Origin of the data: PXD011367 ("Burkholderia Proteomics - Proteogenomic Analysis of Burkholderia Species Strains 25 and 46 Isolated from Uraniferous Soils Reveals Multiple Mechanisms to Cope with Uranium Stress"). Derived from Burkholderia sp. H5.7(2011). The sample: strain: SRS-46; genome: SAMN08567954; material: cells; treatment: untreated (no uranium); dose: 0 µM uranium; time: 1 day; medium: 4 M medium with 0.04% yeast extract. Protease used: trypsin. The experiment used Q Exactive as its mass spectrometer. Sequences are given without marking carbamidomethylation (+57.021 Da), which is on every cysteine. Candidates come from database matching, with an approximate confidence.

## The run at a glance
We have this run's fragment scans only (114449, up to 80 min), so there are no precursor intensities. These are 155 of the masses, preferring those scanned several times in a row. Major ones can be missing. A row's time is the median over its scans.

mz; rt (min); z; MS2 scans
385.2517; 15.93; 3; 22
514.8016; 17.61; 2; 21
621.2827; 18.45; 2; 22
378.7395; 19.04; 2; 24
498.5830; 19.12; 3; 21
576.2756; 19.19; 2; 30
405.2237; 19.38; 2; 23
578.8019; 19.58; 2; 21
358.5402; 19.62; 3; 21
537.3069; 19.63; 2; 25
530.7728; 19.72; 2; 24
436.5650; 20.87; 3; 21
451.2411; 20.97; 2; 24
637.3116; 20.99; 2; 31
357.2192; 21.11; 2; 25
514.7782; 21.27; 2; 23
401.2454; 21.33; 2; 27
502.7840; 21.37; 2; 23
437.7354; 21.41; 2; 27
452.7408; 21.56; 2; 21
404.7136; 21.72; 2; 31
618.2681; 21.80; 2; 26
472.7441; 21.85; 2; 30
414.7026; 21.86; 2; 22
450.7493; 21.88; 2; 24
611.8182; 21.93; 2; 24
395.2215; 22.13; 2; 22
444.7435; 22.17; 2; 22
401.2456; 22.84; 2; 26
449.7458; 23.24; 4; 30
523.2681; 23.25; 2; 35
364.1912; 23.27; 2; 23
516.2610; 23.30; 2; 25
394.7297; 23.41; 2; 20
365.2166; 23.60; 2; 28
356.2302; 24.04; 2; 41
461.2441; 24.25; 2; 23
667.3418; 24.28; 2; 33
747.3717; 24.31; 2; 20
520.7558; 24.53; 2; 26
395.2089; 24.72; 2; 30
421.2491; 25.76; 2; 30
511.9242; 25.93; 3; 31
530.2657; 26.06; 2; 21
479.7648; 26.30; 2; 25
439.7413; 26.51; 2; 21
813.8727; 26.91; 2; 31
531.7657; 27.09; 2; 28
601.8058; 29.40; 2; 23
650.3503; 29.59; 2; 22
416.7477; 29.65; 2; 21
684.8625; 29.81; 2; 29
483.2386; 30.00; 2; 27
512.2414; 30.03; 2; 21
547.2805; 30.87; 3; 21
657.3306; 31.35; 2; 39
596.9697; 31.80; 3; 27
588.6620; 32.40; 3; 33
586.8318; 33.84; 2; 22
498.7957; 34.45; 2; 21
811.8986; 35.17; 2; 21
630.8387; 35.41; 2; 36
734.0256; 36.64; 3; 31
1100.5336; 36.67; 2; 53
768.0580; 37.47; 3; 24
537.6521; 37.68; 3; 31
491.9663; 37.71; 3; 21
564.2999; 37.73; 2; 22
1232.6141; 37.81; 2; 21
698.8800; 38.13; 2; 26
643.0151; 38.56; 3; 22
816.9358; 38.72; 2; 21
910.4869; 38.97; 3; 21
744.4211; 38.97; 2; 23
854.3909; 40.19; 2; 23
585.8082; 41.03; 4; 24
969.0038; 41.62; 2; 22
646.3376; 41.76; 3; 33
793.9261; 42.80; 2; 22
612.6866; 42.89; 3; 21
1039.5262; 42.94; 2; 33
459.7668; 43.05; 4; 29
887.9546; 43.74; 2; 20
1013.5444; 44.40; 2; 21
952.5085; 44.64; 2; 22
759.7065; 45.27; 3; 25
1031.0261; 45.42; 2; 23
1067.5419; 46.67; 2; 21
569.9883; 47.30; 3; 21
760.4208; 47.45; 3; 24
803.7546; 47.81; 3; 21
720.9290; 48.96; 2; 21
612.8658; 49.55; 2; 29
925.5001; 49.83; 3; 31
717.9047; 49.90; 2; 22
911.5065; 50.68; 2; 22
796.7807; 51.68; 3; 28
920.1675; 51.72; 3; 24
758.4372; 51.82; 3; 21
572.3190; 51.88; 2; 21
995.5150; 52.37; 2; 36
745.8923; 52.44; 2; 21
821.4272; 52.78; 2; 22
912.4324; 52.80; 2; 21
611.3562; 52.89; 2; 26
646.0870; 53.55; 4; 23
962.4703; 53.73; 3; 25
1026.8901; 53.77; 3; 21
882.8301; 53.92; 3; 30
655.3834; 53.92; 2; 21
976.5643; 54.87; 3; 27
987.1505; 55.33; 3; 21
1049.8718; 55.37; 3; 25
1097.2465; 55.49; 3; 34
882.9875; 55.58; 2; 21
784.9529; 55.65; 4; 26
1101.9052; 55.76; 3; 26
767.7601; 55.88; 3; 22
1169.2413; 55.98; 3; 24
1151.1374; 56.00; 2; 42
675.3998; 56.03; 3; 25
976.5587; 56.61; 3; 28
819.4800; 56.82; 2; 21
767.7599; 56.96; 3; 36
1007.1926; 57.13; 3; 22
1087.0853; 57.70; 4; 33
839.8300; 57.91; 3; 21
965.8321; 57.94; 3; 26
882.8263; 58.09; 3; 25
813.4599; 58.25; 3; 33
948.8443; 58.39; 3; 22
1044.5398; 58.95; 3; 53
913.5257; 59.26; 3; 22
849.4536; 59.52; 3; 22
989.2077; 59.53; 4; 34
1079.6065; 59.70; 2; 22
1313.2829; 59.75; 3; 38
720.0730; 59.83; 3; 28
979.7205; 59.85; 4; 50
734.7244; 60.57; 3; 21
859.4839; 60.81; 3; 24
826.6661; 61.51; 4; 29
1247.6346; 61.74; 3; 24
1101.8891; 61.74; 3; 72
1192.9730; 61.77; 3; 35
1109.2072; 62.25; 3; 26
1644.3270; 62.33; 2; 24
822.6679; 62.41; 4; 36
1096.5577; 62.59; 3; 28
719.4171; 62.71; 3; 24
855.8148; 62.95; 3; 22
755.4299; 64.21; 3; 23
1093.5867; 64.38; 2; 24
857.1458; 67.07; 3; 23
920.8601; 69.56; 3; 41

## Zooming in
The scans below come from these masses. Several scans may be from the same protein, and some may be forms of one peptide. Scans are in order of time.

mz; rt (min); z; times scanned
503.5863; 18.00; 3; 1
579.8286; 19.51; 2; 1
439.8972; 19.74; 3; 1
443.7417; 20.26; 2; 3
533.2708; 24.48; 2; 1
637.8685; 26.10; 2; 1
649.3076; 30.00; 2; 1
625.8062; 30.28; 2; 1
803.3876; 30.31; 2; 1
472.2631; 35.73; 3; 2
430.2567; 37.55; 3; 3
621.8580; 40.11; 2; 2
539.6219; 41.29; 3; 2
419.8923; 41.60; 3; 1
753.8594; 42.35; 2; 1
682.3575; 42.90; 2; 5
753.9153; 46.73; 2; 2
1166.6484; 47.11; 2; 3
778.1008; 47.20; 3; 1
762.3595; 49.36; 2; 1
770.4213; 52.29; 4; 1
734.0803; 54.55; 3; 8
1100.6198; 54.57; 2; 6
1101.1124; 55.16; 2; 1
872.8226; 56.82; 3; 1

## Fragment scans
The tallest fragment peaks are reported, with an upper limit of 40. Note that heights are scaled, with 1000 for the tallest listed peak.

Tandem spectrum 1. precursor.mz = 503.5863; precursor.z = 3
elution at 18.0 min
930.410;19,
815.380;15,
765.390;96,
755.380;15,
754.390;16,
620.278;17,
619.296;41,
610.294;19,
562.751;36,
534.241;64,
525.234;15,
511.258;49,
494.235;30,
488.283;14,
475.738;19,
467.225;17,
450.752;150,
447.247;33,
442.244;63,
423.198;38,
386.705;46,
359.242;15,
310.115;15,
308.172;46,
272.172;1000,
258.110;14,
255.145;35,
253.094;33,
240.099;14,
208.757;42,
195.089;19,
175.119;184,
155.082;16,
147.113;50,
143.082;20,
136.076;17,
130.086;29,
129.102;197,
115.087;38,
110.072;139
Peak assignments:
m/z 110.072: immonium H
m/z 115.087: int. AA-CO
m/z 143.082: int. AA
m/z 175.119: y1
m/z 195.089: int. GH
m/z 240.099: int. EQ-H2O
m/z 253.094: int. HD
m/z 255.145: y2-NH3
m/z 258.110: int. EQ
m/z 272.172: y2
m/z 308.172: b3
m/z 310.115: int. GHD
m/z 423.198: b4
m/z 467.225: b9-NH3²⁺
m/z 475.738: b9²⁺
m/z 494.235: b5
m/z 511.258: b10²⁺
m/z 610.294: b12-H2O²⁺
m/z 619.296: b12²⁺
ID: IGHDAKEQAATDPR [high, 99%]
Source protein: Chaperone protein HscA homolog (hscA, A0A1B4L9M9, Burkholderia ubonensis)

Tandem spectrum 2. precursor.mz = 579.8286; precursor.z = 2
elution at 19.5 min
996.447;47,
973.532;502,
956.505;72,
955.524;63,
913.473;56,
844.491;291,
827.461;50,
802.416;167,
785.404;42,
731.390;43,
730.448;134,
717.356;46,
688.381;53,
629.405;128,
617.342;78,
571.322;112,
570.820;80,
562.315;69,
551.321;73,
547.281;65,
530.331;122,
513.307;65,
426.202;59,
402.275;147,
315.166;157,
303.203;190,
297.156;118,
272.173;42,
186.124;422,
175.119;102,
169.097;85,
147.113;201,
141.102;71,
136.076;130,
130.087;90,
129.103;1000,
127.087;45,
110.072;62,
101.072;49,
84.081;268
Peak assignments:
m/z 84.081: immonium K-NH3
m/z 101.072: immonium Q
m/z 129.103: y1-H2O
m/z 130.087: y1-NH3
m/z 147.113: y1
m/z 169.097: b2-NH3
m/z 186.124: b2
m/z 297.156: b3-H2O
m/z 303.203: y3
m/z 315.166: b3
m/z 402.275: y4
m/z 513.307: y5-NH3
m/z 530.331: y5
m/z 551.321: y10²⁺
m/z 570.820: parent-H2O²⁺
m/z 571.322: parent-H2O²⁺ 13C
m/z 629.405: y6
m/z 730.448: y7
m/z 827.461: y8-NH3
m/z 844.491: y8
m/z 913.473: b9
m/z 955.524: y9-H2O
m/z 956.505: y9-NH3
m/z 973.532: y9
ID: GKENTVQVGVK [high, 99%]
Source protein: a variant or close relative of serine-type D-Ala-D-Ala carboxypeptidase (BW685_24140, A0A107ERX0, Burkholderia ubonensis)

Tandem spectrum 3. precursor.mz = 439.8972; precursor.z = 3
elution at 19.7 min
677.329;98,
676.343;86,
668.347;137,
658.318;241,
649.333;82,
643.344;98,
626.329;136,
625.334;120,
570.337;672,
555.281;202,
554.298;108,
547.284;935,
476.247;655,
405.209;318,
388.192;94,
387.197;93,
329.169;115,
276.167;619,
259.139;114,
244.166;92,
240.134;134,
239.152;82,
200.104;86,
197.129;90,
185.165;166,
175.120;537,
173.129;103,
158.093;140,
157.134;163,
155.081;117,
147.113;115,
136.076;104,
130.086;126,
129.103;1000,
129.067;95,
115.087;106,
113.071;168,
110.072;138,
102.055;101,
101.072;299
Peak assignments: nothing assigned
ID: none found

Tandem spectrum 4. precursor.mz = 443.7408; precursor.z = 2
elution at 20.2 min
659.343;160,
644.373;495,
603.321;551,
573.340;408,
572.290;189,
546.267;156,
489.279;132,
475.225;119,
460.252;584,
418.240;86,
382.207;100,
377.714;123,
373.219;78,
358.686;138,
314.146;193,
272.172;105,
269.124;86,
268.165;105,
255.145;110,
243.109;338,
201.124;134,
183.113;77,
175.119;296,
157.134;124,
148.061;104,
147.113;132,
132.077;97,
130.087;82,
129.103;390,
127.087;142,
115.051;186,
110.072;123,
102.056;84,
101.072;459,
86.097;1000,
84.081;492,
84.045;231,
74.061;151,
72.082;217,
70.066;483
Peak assignments:
m/z 70.066: immonium P
m/z 74.061: immonium T
m/z 84.045: immonium Q-NH3
m/z 86.097: immonium L/I
m/z 101.072: immonium Q
m/z 115.051: b2
m/z 175.119: y1
m/z 183.113: int. IS-H2O
m/z 201.124: int. IS
m/z 243.109: b3
m/z 255.145: y2-NH3
m/z 272.172: y2
m/z 314.146: b4
m/z 373.219: y3
m/z 377.714: y7-H2O²⁺
m/z 460.252: y4
m/z 573.340: y5
m/z 644.373: y6
ID: GGQAISTPR [high, 99%]
Source protein: serine-type D-Ala-D-Ala carboxypeptidase (BW685_24140, A0A107ERX0, Burkholderia ubonensis)

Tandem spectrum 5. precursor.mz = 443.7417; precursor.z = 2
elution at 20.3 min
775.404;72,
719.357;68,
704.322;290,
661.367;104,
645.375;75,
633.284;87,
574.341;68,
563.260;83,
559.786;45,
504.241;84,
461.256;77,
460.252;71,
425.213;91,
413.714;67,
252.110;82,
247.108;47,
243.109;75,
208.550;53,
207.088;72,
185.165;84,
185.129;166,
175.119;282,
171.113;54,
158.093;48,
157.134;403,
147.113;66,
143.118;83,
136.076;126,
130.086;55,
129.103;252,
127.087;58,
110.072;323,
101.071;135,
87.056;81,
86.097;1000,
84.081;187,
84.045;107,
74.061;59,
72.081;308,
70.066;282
Same precursor as scan 4 and at about the same time. Recurring here: that scan's b3, y1 and y4.
Peak assignments:
m/z 70.066: immonium P
m/z 74.061: immonium T
m/z 84.045: immonium Q-NH3
m/z 86.097: immonium L/I
m/z 87.056: a2
m/z 101.071: immonium Q
m/z 158.093: y1-NH3
m/z 175.119: y1
m/z 243.109: b3
m/z 460.252: y4
ID: GGQAISTPR [fairly high, 90%]
Source protein: serine-type D-Ala-D-Ala carboxypeptidase (BW685_24140, A0A107ERX0, Burkholderia ubonensis)

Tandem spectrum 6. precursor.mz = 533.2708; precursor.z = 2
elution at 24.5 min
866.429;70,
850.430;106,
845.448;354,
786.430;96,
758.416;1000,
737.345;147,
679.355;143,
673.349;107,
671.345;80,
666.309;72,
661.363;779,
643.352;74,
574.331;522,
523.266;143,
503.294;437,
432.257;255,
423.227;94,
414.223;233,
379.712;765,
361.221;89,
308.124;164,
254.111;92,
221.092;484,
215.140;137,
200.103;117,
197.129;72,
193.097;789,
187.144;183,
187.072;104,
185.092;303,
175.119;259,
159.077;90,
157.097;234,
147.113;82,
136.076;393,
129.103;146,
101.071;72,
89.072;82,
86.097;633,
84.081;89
Peak assignments:
m/z 136.076: immonium Y
m/z 157.097: int. SP-CO
m/z 159.077: int. SA
m/z 175.119: y1
m/z 185.092: int. SP
m/z 193.097: a2
m/z 221.092: b2
m/z 308.124: b3
m/z 361.221: y3
m/z 379.712: y8²⁺
m/z 414.223: y9-H2O²⁺
m/z 423.227: y9²⁺
m/z 432.257: y4
m/z 503.294: y5
m/z 574.331: y6
m/z 643.352: y7-H2O
m/z 661.363: y7
m/z 758.416: y8
m/z 845.448: y9
ID: GYSPSAAASVR [high, 99%]
Source protein: Alpha/beta fold hydrolase (DF015_06620, A0AB74DCL5, Burkholderia ubonensis)

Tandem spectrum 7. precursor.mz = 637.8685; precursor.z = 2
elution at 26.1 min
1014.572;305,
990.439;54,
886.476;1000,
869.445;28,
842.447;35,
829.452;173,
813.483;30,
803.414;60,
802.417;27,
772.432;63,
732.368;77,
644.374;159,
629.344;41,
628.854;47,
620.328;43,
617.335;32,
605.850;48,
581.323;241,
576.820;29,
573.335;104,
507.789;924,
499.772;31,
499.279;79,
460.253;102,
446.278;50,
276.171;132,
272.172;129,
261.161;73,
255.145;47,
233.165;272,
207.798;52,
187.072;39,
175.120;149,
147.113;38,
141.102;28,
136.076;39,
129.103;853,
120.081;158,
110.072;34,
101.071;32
Against scan 4, the neutral mass is about 388.26 Da heavier. The peaks in common include that scan's y1, y2, y4, y5 and y6.
Peak assignments:
m/z 101.071: immonium Q
m/z 120.081: immonium F
m/z 175.120: y1
m/z 233.165: a2
m/z 255.145: y2-NH3
m/z 261.161: b2
m/z 272.172: y2
m/z 276.171: int. FK
m/z 446.278: b4
m/z 460.253: y4
m/z 499.279: y10-NH3²⁺
m/z 507.789: y10²⁺
m/z 573.335: y5
m/z 581.323: y11²⁺
m/z 628.854: parent-H2O²⁺
m/z 644.374: y6
m/z 772.432: y7
m/z 829.452: y8
m/z 869.445: y9-NH3
m/z 886.476: y9
m/z 1014.572: y10
ID: LFKGGQAISTPR [high, 99%]
Source protein: serine-type D-Ala-D-Ala carboxypeptidase (BW685_24140, A0A107ERX0, Burkholderia ubonensis)

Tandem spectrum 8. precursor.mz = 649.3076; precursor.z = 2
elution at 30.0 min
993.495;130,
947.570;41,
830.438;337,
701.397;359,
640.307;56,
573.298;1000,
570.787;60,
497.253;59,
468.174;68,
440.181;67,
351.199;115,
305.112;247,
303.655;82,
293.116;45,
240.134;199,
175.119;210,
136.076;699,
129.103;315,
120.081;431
Peak assignments: nothing assigned
ID: none found

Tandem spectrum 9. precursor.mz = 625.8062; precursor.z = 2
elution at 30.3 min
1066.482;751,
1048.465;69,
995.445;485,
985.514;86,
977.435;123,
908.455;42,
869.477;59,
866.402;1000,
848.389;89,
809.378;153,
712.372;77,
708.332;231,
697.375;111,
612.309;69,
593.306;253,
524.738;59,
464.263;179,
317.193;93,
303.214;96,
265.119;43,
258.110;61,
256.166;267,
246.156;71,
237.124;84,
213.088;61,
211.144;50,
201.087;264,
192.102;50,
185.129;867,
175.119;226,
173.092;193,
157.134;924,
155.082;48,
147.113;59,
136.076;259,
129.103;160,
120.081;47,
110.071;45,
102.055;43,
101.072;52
Peak assignments:
m/z 102.055: immonium E
m/z 120.081: immonium F
m/z 157.134: a2
m/z 173.092: int. AE-CO
m/z 175.119: y1
m/z 185.129: b2
m/z 201.087: int. AE
m/z 246.156: y2
m/z 256.166: b3
m/z 258.110: int. AEG
m/z 317.193: y3
m/z 464.263: y4
m/z 524.738: y10-H2O²⁺
m/z 593.306: y5
m/z 708.332: y6
m/z 809.378: y7
m/z 848.389: y8-H2O
m/z 866.402: y8
m/z 977.435: y9-H2O
m/z 995.445: y9
m/z 1048.465: y10-H2O
m/z 1066.482: y10
ID: ALAEGTDEFAAR [high, 99%]
Source protein: Chaperone protein HscA homolog (hscA, A0A1B4L9M9, Burkholderia ubonensis)

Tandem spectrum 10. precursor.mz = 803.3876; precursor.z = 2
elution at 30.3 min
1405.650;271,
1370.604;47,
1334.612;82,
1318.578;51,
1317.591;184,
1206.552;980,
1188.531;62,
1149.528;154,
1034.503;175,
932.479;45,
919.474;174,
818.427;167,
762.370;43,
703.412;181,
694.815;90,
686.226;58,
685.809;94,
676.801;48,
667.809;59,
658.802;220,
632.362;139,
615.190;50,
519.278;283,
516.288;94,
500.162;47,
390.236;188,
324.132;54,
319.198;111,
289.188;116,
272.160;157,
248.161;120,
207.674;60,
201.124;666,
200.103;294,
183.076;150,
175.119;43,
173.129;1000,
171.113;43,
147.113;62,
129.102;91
Peak assignments:
m/z 129.102: y1-H2O
m/z 147.113: y1
m/z 171.113: int. VA
m/z 173.129: a2
m/z 200.103: int. AQ
m/z 201.124: b2
m/z 248.161: y2
m/z 272.160: b3
m/z 319.198: y3
m/z 390.236: y4
m/z 519.278: y5
m/z 632.362: y6
m/z 658.802: y13-H2O²⁺
m/z 667.809: y13²⁺
m/z 694.815: y14-NH3²⁺
m/z 818.427: y8
m/z 919.474: y9
m/z 1034.503: y10
m/z 1149.528: y11
m/z 1188.531: y12-H2O
m/z 1206.552: y12
m/z 1317.591: y13-NH3
m/z 1334.612: y13
m/z 1405.650: y14
ID: TVAQGDDTDAIEAATK [high, 99%]
Source protein: Chaperone protein HscA homolog (hscA, A0A1B4L9M9, Burkholderia ubonensis)

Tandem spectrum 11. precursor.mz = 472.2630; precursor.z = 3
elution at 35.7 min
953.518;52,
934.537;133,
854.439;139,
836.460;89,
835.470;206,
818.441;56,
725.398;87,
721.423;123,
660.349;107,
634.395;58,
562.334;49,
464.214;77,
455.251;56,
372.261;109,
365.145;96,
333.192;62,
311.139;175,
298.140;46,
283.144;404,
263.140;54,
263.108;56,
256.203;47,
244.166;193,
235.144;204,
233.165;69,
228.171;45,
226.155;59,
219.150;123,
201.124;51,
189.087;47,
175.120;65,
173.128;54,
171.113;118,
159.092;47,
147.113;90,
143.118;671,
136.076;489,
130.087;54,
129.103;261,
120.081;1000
Peak assignments:
m/z 120.081: immonium F
m/z 129.103: y1-H2O
m/z 130.087: y1-NH3
m/z 136.076: immonium Y
m/z 143.118: a2
m/z 147.113: y1
m/z 171.113: b2
m/z 226.155: y2-H2O
m/z 228.171: int. VK
m/z 235.144: int. YV-CO
m/z 244.166: y2
m/z 263.140: int. YV
m/z 283.144: int. FY-CO
m/z 311.139: int. FY
m/z 365.145: int. NSY
m/z 372.261: y3
m/z 464.214: int. YVNS
m/z 634.395: y5
m/z 721.423: y6
m/z 818.441: y7-NH3
m/z 835.470: y7
m/z 934.537: y8
ID: GLFYVNSYVKPK [high, 99%]
Source protein: Alpha/beta fold hydrolase (DF015_06620, A0AB74DCL5, Burkholderia ubonensis)

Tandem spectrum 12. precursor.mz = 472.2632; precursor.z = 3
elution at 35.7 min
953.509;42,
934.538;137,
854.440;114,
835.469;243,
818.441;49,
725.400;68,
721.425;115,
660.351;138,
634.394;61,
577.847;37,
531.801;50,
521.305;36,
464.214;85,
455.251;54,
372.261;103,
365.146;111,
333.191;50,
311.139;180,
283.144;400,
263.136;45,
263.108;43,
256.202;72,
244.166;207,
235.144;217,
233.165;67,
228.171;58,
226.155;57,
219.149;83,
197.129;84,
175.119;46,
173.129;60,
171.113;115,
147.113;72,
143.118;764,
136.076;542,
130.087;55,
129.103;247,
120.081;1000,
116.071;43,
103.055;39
The same precursor as scan 11 and at about the same time. The peaks in common include scan 11's b2, y1, y2, y3, y5, y6, y7 and y8.
Peak assignments:
m/z 120.081: immonium F
m/z 129.103: y1-H2O
m/z 130.087: y1-NH3
m/z 136.076: immonium Y
m/z 143.118: a2
m/z 147.113: y1
m/z 171.113: b2
m/z 226.155: y2-H2O
m/z 228.171: int. VK
m/z 244.166: y2
m/z 283.144: int. FY-CO
m/z 311.139: int. FY
m/z 365.146: int. NSY
m/z 372.261: y3
m/z 464.214: int. YVNS
m/z 634.394: y5
m/z 721.425: y6
m/z 818.441: y7-NH3
m/z 835.469: y7
m/z 934.538: y8
ID: GLFYVNSYVKPK [high, 99%]
Source protein: Alpha/beta fold hydrolase (DF015_06620, A0AB74DCL5, Burkholderia ubonensis)

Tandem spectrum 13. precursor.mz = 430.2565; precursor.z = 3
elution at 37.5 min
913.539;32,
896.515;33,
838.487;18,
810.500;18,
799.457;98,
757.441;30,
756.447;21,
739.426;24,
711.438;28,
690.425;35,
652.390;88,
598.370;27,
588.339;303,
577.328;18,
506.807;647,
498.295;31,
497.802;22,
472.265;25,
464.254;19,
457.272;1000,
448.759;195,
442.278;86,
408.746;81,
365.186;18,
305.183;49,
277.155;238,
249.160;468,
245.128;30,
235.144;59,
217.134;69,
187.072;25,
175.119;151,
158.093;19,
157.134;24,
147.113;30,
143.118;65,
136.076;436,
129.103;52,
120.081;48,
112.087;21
Peak assignments:
m/z 112.087: immonium R-NH3
m/z 120.081: immonium F
m/z 136.076: immonium Y
m/z 158.093: y1-NH3
m/z 175.119: y1
m/z 217.134: int. PF-CO
m/z 245.128: int. PF
m/z 249.160: a2
m/z 277.155: b2
m/z 305.183: y8³⁺
m/z 408.746: y7²⁺
m/z 442.278: y4
m/z 448.759: y8-NH3²⁺
m/z 457.272: y8²⁺
m/z 464.254: b8-NH3²⁺
m/z 472.265: int. PFAR
m/z 498.295: y9-NH3²⁺
m/z 506.807: y9²⁺
m/z 588.339: y10²⁺
m/z 652.390: y6-NH3
m/z 799.457: y7-NH3
m/z 896.515: y8-NH3
m/z 913.539: y8
ID: LYVPFARPGLR [high, 99%]
Source protein: Alpha/beta fold hydrolase (DF015_06620, A0AB74DCL5, Burkholderia ubonensis)

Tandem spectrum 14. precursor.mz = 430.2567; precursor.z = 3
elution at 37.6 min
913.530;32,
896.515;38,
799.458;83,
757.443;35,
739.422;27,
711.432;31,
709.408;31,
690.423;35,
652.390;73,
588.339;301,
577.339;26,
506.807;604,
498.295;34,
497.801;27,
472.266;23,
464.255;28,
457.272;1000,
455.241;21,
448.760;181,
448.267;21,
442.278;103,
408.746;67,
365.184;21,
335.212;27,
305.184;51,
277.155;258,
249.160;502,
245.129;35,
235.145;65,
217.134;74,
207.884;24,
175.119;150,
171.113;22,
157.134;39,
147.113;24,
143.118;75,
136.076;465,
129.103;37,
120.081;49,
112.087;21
The same precursor as scan 13 and at about the same time. The peaks in common include scan 13's y1, y4, y7²⁺, y8, y8²⁺, y8³⁺, y9²⁺ and y10²⁺.
Peak assignments:
m/z 112.087: immonium R-NH3
m/z 120.081: immonium F
m/z 136.076: immonium Y
m/z 143.118: int. GL-CO
m/z 171.113: int. GL
m/z 175.119: y1
m/z 217.134: int. PF-CO
m/z 245.129: int. PF
m/z 249.160: a2
m/z 277.155: b2
m/z 305.184: y8³⁺
m/z 335.212: y6²⁺
m/z 408.746: y7²⁺
m/z 442.278: y4
m/z 448.760: y8-NH3²⁺
m/z 457.272: y8²⁺
m/z 464.255: b8-NH3²⁺
m/z 472.266: int. PFAR
m/z 498.295: y9-NH3²⁺
m/z 506.807: y9²⁺
m/z 588.339: y10²⁺
m/z 652.390: y6-NH3
m/z 799.458: y7-NH3
m/z 896.515: y8-NH3
m/z 913.530: y8
ID: LYVPFARPGLR [high, 99%]
Source protein: Alpha/beta fold hydrolase (DF015_06620, A0AB74DCL5, Burkholderia ubonensis)

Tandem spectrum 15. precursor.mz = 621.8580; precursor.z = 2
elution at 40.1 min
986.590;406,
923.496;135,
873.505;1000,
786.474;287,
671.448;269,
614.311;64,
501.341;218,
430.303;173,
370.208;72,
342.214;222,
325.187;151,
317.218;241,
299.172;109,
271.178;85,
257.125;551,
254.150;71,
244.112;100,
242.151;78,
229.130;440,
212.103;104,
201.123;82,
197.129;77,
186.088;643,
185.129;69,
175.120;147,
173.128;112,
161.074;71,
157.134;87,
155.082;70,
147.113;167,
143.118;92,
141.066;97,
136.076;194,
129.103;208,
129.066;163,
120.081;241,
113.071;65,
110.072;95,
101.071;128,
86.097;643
Peak assignments:
m/z 86.097: immonium L/I
m/z 101.071: a2
m/z 129.066: b2
m/z 129.103: y1-H2O
m/z 147.113: y1
m/z 157.134: int. AL-CO
m/z 173.128: int. LS-CO
m/z 185.129: int. AL
m/z 186.088: b3
m/z 201.123: int. LS
m/z 229.130: a4
m/z 242.151: int. GAL
m/z 257.125: b4
m/z 299.172: int. GGAL
m/z 317.218: y3
m/z 342.214: a5
m/z 370.208: b5
m/z 430.303: y4
m/z 501.341: y5
m/z 671.448: y7
m/z 786.474: y8
m/z 873.505: y9
m/z 986.590: y10
ID: AGGALSDGIALGLK [high, 99%]
Source protein: Alpha/beta fold hydrolase (DF015_06620, A0AB74DCL5, Burkholderia ubonensis)

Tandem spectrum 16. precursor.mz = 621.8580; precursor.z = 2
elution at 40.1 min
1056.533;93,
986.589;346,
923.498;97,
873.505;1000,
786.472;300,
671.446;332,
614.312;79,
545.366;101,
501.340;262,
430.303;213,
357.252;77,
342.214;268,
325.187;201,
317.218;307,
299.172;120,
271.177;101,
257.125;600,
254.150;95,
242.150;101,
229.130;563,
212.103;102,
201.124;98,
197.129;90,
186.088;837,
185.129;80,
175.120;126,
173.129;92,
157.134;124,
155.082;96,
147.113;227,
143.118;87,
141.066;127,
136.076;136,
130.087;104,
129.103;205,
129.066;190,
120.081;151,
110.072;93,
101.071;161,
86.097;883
Same precursor as scan 15 and at about the same time. Recurring here: scan 15's y1, y3, y4, y5, y7, y8, y9 and y10.
Peak assignments:
m/z 86.097: immonium L/I
m/z 101.071: a2
m/z 129.066: b2
m/z 129.103: y1-H2O
m/z 130.087: y1-NH3
m/z 147.113: y1
m/z 157.134: int. AL-CO
m/z 173.129: int. LS-CO
m/z 185.129: int. AL
m/z 186.088: b3
m/z 201.124: int. LS
m/z 229.130: a4
m/z 242.150: int. GAL
m/z 257.125: b4
m/z 299.172: int. GGAL
m/z 317.218: y3
m/z 430.303: y4
m/z 501.340: y5
m/z 671.446: y7
m/z 786.472: y8
m/z 873.505: y9
m/z 986.589: y10
ID: AGGALSDGIALGLK [high, 99%]
Source protein: Alpha/beta fold hydrolase (DF015_06620, A0AB74DCL5, Burkholderia ubonensis)

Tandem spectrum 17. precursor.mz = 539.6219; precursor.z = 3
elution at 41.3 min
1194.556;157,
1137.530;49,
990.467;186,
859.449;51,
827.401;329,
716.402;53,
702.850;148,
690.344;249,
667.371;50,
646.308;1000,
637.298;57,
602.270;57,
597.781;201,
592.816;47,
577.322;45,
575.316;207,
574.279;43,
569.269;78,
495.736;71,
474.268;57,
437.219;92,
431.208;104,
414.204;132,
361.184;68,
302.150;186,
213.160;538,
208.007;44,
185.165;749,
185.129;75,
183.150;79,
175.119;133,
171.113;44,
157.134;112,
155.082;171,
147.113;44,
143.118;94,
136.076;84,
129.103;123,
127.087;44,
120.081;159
Peak assignments:
m/z 120.081: immonium F
m/z 127.087: int. PG-CO
m/z 136.076: immonium Y
m/z 143.118: int. LG-CO
m/z 155.082: int. PG
m/z 171.113: int. LG
m/z 175.119: y1
m/z 185.165: a2
m/z 213.160: b2
m/z 302.150: int. PGF
m/z 361.184: y3
m/z 414.204: y7²⁺
m/z 431.208: y11³⁺
m/z 474.268: y4
m/z 495.736: y8²⁺
m/z 569.269: y9²⁺
m/z 575.316: y5
m/z 597.781: y10²⁺
m/z 602.270: int. PGFYH
m/z 637.298: y11-H2O²⁺
m/z 646.308: y11²⁺
m/z 690.344: y6
m/z 702.850: y12²⁺
m/z 827.401: y7
m/z 990.467: y8
m/z 1137.530: y9
m/z 1194.556: y10
ID: IVLPGFYHDTLGER [high, 99%]
Source protein: Alpha/beta fold hydrolase (DF015_06620, A0AB74DCL5, Burkholderia ubonensis)

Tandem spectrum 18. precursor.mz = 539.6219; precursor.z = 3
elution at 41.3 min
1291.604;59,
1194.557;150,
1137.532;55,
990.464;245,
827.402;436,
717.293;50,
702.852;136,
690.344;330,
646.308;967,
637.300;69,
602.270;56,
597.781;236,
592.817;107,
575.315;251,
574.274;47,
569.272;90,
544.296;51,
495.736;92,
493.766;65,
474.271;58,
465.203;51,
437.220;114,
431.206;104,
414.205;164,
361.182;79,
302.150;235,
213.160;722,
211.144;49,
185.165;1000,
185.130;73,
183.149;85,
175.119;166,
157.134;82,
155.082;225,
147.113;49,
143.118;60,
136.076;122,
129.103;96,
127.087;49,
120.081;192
The same precursor as scan 17 and at about the same time. Shared peaks include that scan's y8²⁺, y9, y9²⁺, y10, y10²⁺, y11²⁺, y11³⁺ and y12²⁺.
Peak assignments:
m/z 120.081: immonium F
m/z 127.087: int. PG-CO
m/z 136.076: immonium Y
m/z 155.082: int. PG
m/z 175.119: y1
m/z 183.149: int. LP-CO
m/z 185.165: a2
m/z 211.144: int. LP
m/z 213.160: b2
m/z 302.150: int. PGF
m/z 361.182: y3
m/z 414.205: y7²⁺
m/z 431.206: y11³⁺
m/z 474.271: y4
m/z 495.736: y8²⁺
m/z 569.272: y9²⁺
m/z 575.315: y5
m/z 597.781: y10²⁺
m/z 602.270: int. PGFYH
m/z 637.300: y11-H2O²⁺
m/z 646.308: y11²⁺
m/z 690.344: y6
m/z 702.852: y12²⁺
m/z 827.402: y7
m/z 990.464: y8
m/z 1137.532: y9
m/z 1194.557: y10
m/z 1291.604: y11
ID: IVLPGFYHDTLGER [high, 99%]
Source protein: Alpha/beta fold hydrolase (DF015_06620, A0AB74DCL5, Burkholderia ubonensis)

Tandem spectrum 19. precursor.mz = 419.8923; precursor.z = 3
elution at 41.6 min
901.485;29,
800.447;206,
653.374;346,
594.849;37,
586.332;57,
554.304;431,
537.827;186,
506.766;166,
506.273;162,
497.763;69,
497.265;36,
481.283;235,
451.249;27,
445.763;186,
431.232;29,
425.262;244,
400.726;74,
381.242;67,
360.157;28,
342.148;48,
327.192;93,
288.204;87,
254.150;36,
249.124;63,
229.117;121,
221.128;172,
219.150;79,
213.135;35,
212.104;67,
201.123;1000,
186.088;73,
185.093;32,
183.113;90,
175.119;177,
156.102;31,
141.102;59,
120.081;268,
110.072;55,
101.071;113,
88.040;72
Peak assignments:
m/z 88.040: a1
m/z 101.071: immonium Q
m/z 110.072: immonium H
m/z 120.081: immonium F
m/z 175.119: y1
m/z 201.123: a2
m/z 213.135: y3²⁺
m/z 221.128: int. TF-CO
m/z 229.117: b2
m/z 249.124: int. TF
m/z 288.204: y2
m/z 327.192: y5²⁺
m/z 400.726: y6²⁺
m/z 425.262: y3
m/z 451.249: y7²⁺
m/z 506.273: y8-H2O²⁺
m/z 506.766: y8-NH3²⁺
m/z 554.304: y4
m/z 653.374: y5
m/z 800.447: y6
m/z 901.485: y7
ID: DLQTFVEHIR [high, 99%]
Source protein: Alpha/beta fold hydrolase (DF015_06620, A0AB74DCL5, Burkholderia ubonensis)

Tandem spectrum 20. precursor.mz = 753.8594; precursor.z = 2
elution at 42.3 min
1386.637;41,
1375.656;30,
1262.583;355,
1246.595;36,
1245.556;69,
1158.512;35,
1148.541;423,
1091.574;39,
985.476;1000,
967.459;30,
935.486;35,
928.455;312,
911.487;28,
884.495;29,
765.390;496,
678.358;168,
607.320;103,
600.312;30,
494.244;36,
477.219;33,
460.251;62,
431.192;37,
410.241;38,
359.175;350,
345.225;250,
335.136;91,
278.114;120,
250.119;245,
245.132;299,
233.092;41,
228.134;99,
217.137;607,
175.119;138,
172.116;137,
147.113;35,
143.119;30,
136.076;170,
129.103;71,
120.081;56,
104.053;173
Peak assignments:
m/z 104.053: immonium M
m/z 120.081: immonium F
m/z 136.076: immonium Y
m/z 175.119: y1
m/z 217.137: a2
m/z 228.134: int. LN
m/z 245.132: b2
m/z 250.119: int. NY-CO
m/z 278.114: int. NY
m/z 335.136: int. NYG
m/z 345.225: y3
m/z 359.175: b3
m/z 460.251: y4
m/z 607.320: y5
m/z 678.358: y6
m/z 765.390: y7
m/z 928.455: y8
m/z 967.459: y9-H2O
m/z 985.476: y9
m/z 1148.541: y10
m/z 1245.556: y11-NH3
m/z 1262.583: y11
m/z 1375.656: y12
ID: MLNYGYSAFDAVR [high, 99%]
Source protein: serine-type D-Ala-D-Ala carboxypeptidase (BW685_24140, A0A107ERX0, Burkholderia ubonensis)

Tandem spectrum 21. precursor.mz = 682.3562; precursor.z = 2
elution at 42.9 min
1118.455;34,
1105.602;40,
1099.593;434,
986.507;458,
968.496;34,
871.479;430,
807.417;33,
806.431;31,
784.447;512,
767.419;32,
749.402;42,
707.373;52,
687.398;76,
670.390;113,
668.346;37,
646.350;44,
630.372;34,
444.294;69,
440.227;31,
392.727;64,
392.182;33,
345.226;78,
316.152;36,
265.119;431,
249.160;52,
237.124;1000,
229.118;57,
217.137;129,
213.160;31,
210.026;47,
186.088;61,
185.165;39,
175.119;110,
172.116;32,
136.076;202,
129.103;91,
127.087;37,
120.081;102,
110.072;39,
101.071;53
Peak assignments:
m/z 136.076: immonium Y
m/z 175.119: y1
m/z 229.118: int. LD
m/z 237.124: a2
m/z 265.119: b2
m/z 316.152: int. LDS
m/z 345.226: y3
m/z 392.182: int. YLD
m/z 392.727: y7²⁺
m/z 440.227: int. PGWV
m/z 444.294: y4
m/z 630.372: y5
m/z 687.398: y6
m/z 767.419: y7-NH3
m/z 784.447: y7
m/z 871.479: y8
m/z 968.496: y9-H2O
m/z 986.507: y9
m/z 1099.593: y10
ID: TYLDSPGWVGIR [high, 99%]
Source protein: a variant or close relative of Alpha/beta fold hydrolase (DF015_06620, A0AB74DCL5, Burkholderia ubonensis)

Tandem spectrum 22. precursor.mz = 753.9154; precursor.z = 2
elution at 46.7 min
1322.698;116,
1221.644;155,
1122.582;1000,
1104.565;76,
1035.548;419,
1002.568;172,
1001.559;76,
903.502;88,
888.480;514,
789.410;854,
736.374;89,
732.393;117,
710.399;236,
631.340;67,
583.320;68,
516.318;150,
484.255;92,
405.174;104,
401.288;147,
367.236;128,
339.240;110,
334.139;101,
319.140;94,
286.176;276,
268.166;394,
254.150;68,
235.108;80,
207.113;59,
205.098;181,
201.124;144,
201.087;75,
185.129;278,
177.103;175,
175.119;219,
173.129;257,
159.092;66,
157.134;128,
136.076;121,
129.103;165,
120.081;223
Peak assignments:
m/z 120.081: immonium F
m/z 157.134: a2
m/z 173.129: int. TV-CO
m/z 175.119: y1
m/z 185.129: b2
m/z 201.124: int. TV
m/z 207.113: int. SF-CO
m/z 235.108: int. SF
m/z 268.166: b3-H2O
m/z 286.176: b3
m/z 367.236: b4-H2O
m/z 401.288: y3
m/z 516.318: y4
m/z 631.340: y5
m/z 732.393: y6
m/z 789.410: y7
m/z 888.480: y8
m/z 1035.548: y9
m/z 1104.565: y10-H2O
m/z 1122.582: y10
m/z 1221.644: y11
m/z 1322.698: y12
ID: LATVSFVGTDDLLR [high, 99%]
Source protein: Amino acid ABC transporter substrate-binding protein (WK53_20040, A0AAW3N6B0, Burkholderia ubonensis)

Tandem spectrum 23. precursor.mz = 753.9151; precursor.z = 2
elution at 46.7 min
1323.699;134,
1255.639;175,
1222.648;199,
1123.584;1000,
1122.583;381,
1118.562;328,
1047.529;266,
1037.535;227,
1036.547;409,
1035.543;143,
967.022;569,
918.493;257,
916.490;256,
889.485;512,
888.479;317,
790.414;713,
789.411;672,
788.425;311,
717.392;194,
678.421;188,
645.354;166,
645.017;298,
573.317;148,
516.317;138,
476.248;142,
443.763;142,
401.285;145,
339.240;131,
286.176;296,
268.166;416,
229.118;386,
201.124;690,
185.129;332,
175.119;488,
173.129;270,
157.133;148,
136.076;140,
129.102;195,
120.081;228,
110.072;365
The same precursor as scan 22 and at about the same time. Recurring here: scan 22's b3, y1, y3, y4, y7, y8, y9 and y10.
Peak assignments:
m/z 120.081: immonium F
m/z 157.133: a2
m/z 175.119: y1
m/z 185.129: b2
m/z 268.166: b3-H2O
m/z 286.176: b3
m/z 401.285: y3
m/z 516.317: y4
m/z 789.411: y7
m/z 888.479: y8
m/z 1035.543: y9
m/z 1122.583: y10
ID: LATVSFVGTDDLLR [high, 99%]
Source protein: Amino acid ABC transporter substrate-binding protein (WK53_20040, A0AAW3N6B0, Burkholderia ubonensis)

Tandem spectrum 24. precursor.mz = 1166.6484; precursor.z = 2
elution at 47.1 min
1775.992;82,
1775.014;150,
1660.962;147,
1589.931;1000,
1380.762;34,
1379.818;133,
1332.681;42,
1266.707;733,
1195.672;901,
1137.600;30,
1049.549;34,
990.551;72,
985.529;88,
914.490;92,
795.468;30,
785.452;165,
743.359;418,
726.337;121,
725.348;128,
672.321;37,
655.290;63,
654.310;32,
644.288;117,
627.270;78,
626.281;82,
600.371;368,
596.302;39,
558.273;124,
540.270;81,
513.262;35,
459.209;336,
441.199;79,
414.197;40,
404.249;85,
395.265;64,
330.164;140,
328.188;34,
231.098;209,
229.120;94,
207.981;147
Peak assignments: nothing assigned
ID: not identified

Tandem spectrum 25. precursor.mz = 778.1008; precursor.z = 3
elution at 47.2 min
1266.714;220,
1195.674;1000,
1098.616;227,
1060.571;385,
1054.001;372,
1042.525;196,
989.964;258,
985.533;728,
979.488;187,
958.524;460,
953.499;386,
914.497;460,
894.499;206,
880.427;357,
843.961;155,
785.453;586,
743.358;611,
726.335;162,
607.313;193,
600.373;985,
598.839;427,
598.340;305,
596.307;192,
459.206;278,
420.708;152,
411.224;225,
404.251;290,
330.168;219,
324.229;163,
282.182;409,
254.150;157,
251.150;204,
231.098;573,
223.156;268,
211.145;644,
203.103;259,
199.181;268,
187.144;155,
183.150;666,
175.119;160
Peak assignments: nothing assigned
ID: unknown

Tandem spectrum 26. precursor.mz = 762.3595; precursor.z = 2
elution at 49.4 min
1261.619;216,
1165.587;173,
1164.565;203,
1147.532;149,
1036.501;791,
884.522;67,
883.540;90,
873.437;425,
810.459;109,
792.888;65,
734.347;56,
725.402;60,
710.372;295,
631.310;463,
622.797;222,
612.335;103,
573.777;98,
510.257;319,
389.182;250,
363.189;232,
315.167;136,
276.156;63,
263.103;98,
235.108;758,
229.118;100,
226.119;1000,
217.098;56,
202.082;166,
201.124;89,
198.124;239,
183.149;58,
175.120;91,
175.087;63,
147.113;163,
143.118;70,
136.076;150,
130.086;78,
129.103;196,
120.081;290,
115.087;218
Peak assignments:
m/z 120.081: immonium F
m/z 129.103: y1-H2O
m/z 130.086: y1-NH3
m/z 136.076: immonium Y
m/z 147.113: y1
m/z 198.124: int. PQ-CO
m/z 201.124: int. SI
m/z 226.119: int. PQ
m/z 235.108: a2
m/z 263.103: b2
m/z 276.156: y2
m/z 363.189: y3
m/z 389.182: int. PQY
m/z 510.257: y4
m/z 573.777: y9-H2O²⁺
m/z 622.797: y10-NH3²⁺
m/z 631.310: y10²⁺
m/z 710.372: y6
m/z 873.437: y7
m/z 1036.501: y8
m/z 1147.532: y9-NH3
m/z 1164.565: y9
m/z 1261.619: y10
ID: DFPQYYSIFSEK [high, 99%]
Source protein: serine-type D-Ala-D-Ala carboxypeptidase (BW685_24140, A0A107ERX0, Burkholderia ubonensis)

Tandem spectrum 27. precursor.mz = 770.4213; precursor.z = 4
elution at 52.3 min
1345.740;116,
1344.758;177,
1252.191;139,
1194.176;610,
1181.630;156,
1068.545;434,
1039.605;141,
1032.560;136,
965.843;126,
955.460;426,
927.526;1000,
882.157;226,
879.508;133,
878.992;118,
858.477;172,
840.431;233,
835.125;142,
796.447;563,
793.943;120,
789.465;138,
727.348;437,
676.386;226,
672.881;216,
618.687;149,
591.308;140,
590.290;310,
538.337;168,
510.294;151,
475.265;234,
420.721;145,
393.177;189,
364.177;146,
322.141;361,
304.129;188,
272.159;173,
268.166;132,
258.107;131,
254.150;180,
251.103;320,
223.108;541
Peak assignments:
m/z 223.108: int. SY-CO
m/z 251.103: int. SY
m/z 254.150: b3-H2O
m/z 258.107: int. AAD
m/z 272.159: b3
m/z 304.129: int. ASY-H2O
m/z 322.141: int. ASY
m/z 364.177: y6²⁺
m/z 393.177: int. ASYA
m/z 420.721: y7²⁺
m/z 475.265: y4
m/z 590.290: y5
m/z 591.308: y10²⁺
m/z 727.348: y6
m/z 796.447: y21³⁺
m/z 840.431: y7
m/z 858.477: y23³⁺
m/z 882.157: y24³⁺
m/z 955.460: y8
m/z 1032.560: y18²⁺
m/z 1068.545: y9
m/z 1181.630: y10
m/z 1194.176: y21²⁺
ID: IASYAADPLITRPIAVNMLLDLHDTAQR [fairly high, 90%]
Source protein: Alpha/beta fold hydrolase (DF015_06620, A0AB74DCL5, Burkholderia ubonensis)

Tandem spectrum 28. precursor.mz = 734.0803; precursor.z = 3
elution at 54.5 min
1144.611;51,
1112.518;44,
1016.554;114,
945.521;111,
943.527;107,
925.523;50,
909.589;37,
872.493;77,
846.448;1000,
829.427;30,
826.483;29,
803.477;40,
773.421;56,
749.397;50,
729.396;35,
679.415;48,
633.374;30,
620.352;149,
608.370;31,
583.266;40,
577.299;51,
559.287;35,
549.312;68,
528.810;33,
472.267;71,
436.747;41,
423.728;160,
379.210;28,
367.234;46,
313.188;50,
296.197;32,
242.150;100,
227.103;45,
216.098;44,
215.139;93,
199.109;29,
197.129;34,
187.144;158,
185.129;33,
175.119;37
Peak assignments:
m/z 175.119: y1
m/z 185.129: int. AL
m/z 187.144: a2
m/z 197.129: b2-H2O
m/z 199.109: int. PE-CO
m/z 215.139: b2
m/z 216.098: int. SQ
m/z 227.103: int. PE
m/z 242.150: int. LQ
m/z 296.197: int. PVV
m/z 313.188: int. ALQ
m/z 367.234: int. PVVA
m/z 379.210: y3
m/z 423.728: y8²⁺
m/z 549.312: y5
m/z 559.287: b5-H2O
m/z 577.299: b5
m/z 620.352: y6
m/z 749.397: y7
m/z 773.421: b7
m/z 829.427: y8-NH3
m/z 846.448: y8
m/z 872.493: b8
m/z 925.523: b9-H2O
m/z 943.527: b9
m/z 945.521: y9
m/z 1016.554: y10
m/z 1144.611: y11
ID: TLSQFPVVALQAVPEAGIFGR [high, 99%]
Source protein: serine-type D-Ala-D-Ala carboxypeptidase (BW685_24140, A0A107ERX0, Burkholderia ubonensis)

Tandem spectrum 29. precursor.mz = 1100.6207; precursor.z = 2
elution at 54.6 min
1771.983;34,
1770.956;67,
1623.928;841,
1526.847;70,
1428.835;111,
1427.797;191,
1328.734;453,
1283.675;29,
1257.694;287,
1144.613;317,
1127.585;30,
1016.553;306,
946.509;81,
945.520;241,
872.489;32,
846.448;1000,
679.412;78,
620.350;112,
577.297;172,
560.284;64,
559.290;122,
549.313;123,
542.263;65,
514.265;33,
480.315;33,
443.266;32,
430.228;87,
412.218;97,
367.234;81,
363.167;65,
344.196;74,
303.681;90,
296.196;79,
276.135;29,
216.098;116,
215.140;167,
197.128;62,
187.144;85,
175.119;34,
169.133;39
The same neutral mass as scan 28, at another charge and at about the same time. Shared peaks include scan 28's b8, y1, y5, y6, y8, y9, y10 and y11.
Peak assignments:
m/z 175.119: y1
m/z 187.144: a2
m/z 197.128: b2-H2O
m/z 215.140: b2
m/z 216.098: int. SQ
m/z 276.135: int. QF
m/z 296.196: int. PVV
m/z 344.196: int. FPV
m/z 363.167: int. SQF
m/z 367.234: int. PVVA
m/z 412.218: b4-H2O
m/z 430.228: b4
m/z 443.266: int. FPVV
m/z 480.315: int. PVVAL
m/z 549.313: y5
m/z 559.290: b5-H2O
m/z 577.297: b5
m/z 620.350: y6
m/z 846.448: y8
m/z 872.489: b8
m/z 945.520: y9
m/z 1016.553: y10
m/z 1127.585: y11-NH3
m/z 1144.613: y11
m/z 1257.694: y12
m/z 1328.734: y13
m/z 1427.797: y14
m/z 1526.847: y15
m/z 1623.928: y16
ID: TLSQFPVVALQAVPEAGIFGR [high, 99%]
Source protein: serine-type D-Ala-D-Ala carboxypeptidase (BW685_24140, A0A107ERX0, Burkholderia ubonensis)

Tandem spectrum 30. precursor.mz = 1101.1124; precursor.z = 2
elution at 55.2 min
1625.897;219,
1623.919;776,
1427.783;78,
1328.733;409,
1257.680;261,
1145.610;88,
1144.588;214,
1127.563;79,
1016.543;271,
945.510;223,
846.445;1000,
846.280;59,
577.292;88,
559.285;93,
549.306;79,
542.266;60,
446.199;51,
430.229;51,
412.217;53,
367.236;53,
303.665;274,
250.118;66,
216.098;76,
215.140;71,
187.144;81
Peak assignments:
m/z 187.144: a2
m/z 215.140: b2
m/z 216.098: int. SQ
m/z 412.217: b4-H2O
m/z 430.229: b4
m/z 549.306: y5
m/z 559.285: b5-H2O
m/z 577.292: b5
m/z 846.445: y8
m/z 945.510: y9
m/z 1016.543: y10
m/z 1127.563: y11-NH3
m/z 1144.588: y11
m/z 1257.680: y12
m/z 1328.733: y13
m/z 1427.783: y14
m/z 1623.919: y16
ID: TLSQFPVVALQAVPEAGIFGR as its M+1 isotope [fairly high, 90%]
Source protein: serine-type D-Ala-D-Ala carboxypeptidase (BW685_24140, A0A107ERX0, Burkholderia ubonensis)

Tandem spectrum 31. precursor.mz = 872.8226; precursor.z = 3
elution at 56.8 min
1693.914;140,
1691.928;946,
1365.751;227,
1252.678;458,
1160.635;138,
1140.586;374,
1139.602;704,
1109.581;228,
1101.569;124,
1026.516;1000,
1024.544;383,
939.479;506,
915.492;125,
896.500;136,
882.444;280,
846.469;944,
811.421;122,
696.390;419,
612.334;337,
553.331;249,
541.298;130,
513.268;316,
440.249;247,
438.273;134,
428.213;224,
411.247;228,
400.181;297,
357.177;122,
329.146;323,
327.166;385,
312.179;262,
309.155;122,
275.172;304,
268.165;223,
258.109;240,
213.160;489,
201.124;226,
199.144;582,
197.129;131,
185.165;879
Peak assignments:
m/z 185.165: a2
m/z 197.129: int. VP
m/z 199.144: int. VV
m/z 201.124: int. TV
m/z 213.160: b2
m/z 258.109: int. ADA
m/z 309.155: int. PTQ-H2O
m/z 312.179: y2
m/z 327.166: int. PTQ
m/z 329.146: int. ADAA
m/z 357.177: int. VADA
m/z 411.247: y3
m/z 440.249: int. PTQL
m/z 541.298: b6
m/z 553.331: int. PTQLL
m/z 612.334: b7
m/z 696.390: y5
m/z 811.421: y6
m/z 846.469: y15²⁺
m/z 882.444: y7
m/z 939.479: y8
m/z 1026.516: y9
m/z 1139.602: y10
m/z 1252.678: y11
m/z 1365.751: y12
m/z 1691.928: y15
ID: IVADAAAITVPTQLLISGADWVVHR [high, 99%]
Source protein: Alpha/beta fold hydrolase (DF015_06620, A0AB74DCL5, Burkholderia ubonensis)

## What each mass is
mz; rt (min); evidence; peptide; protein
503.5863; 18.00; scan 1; IGHDAKEQAATDPR; hscA
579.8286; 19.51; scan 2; GKENTVQVGVK; a variant or close relative of serine-type D-Ala-D-Ala carboxypeptidase (A0A107ERX0)
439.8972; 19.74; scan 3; unassigned; -
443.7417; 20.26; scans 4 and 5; GGQAISTPR; serine-type D-Ala-D-Ala carboxypeptidase (A0A107ERX0)
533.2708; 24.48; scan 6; GYSPSAAASVR; Alpha/beta fold hydrolase (A0AB74DCL5)
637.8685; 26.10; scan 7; LFKGGQAISTPR; serine-type D-Ala-D-Ala carboxypeptidase (A0A107ERX0)
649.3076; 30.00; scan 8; unassigned; -
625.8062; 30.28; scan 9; ALAEGTDEFAAR; hscA
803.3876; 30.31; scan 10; TVAQGDDTDAIEAATK; hscA
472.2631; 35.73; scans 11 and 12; GLFYVNSYVKPK; Alpha/beta fold hydrolase (A0AB74DCL5)
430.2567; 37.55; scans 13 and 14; LYVPFARPGLR; Alpha/beta fold hydrolase (A0AB74DCL5)
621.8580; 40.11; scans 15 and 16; AGGALSDGIALGLK; Alpha/beta fold hydrolase (A0AB74DCL5)
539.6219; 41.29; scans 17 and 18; IVLPGFYHDTLGER; Alpha/beta fold hydrolase (A0AB74DCL5)
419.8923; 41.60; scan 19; DLQTFVEHIR; Alpha/beta fold hydrolase (A0AB74DCL5)
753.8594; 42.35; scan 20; MLNYGYSAFDAVR; serine-type D-Ala-D-Ala carboxypeptidase (A0A107ERX0)
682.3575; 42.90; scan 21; TYLDSPGWVGIR; a variant or close relative of Alpha/beta fold hydrolase (A0AB74DCL5)
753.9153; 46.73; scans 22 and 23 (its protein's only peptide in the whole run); LATVSFVGTDDLLR; Amino acid ABC transporter substrate-binding protein (A0AAW3N6B0) (rests on one peptide)
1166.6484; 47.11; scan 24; unassigned; -
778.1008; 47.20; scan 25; unassigned; -
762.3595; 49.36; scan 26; DFPQYYSIFSEK; serine-type D-Ala-D-Ala carboxypeptidase (A0A107ERX0)
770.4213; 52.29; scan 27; IASYAADPLITRPIAVNMLLDLHDTAQR; Alpha/beta fold hydrolase (A0AB74DCL5)
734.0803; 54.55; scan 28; TLSQFPVVALQAVPEAGIFGR; serine-type D-Ala-D-Ala carboxypeptidase (A0A107ERX0)
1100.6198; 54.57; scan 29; TLSQFPVVALQAVPEAGIFGR; serine-type D-Ala-D-Ala carboxypeptidase (A0A107ERX0)
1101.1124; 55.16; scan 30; TLSQFPVVALQAVPEAGIFGR as its M+1 isotope; serine-type D-Ala-D-Ala carboxypeptidase (A0A107ERX0)
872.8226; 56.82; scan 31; IVADAAAITVPTQLLISGADWVVHR; Alpha/beta fold hydrolase (A0AB74DCL5)

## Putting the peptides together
- Scans 1, 9 and 10: 3 peptides of Chaperone protein HscA homolog (hscA, A0A1B4L9M9, Burkholderia ubonensis). These scans cover residues 67-80 and 578-605 of its 623 residues.
- Scans 2, 4, 5, 7, 20, 26, 28, 29 and 30: 6 peptides of serine-type D-Ala-D-Ala carboxypeptidase (BW685_24140, A0A107ERX0, Burkholderia ubonensis) or of its close relatives.
- Scans 6, 11, 12, 13, 14, 15, 16, 17, 18, 19, 21, 27 and 31: 9 peptides of Alpha/beta fold hydrolase (DF015_06620, A0AB74DCL5, Burkholderia ubonensis) or of its close relatives.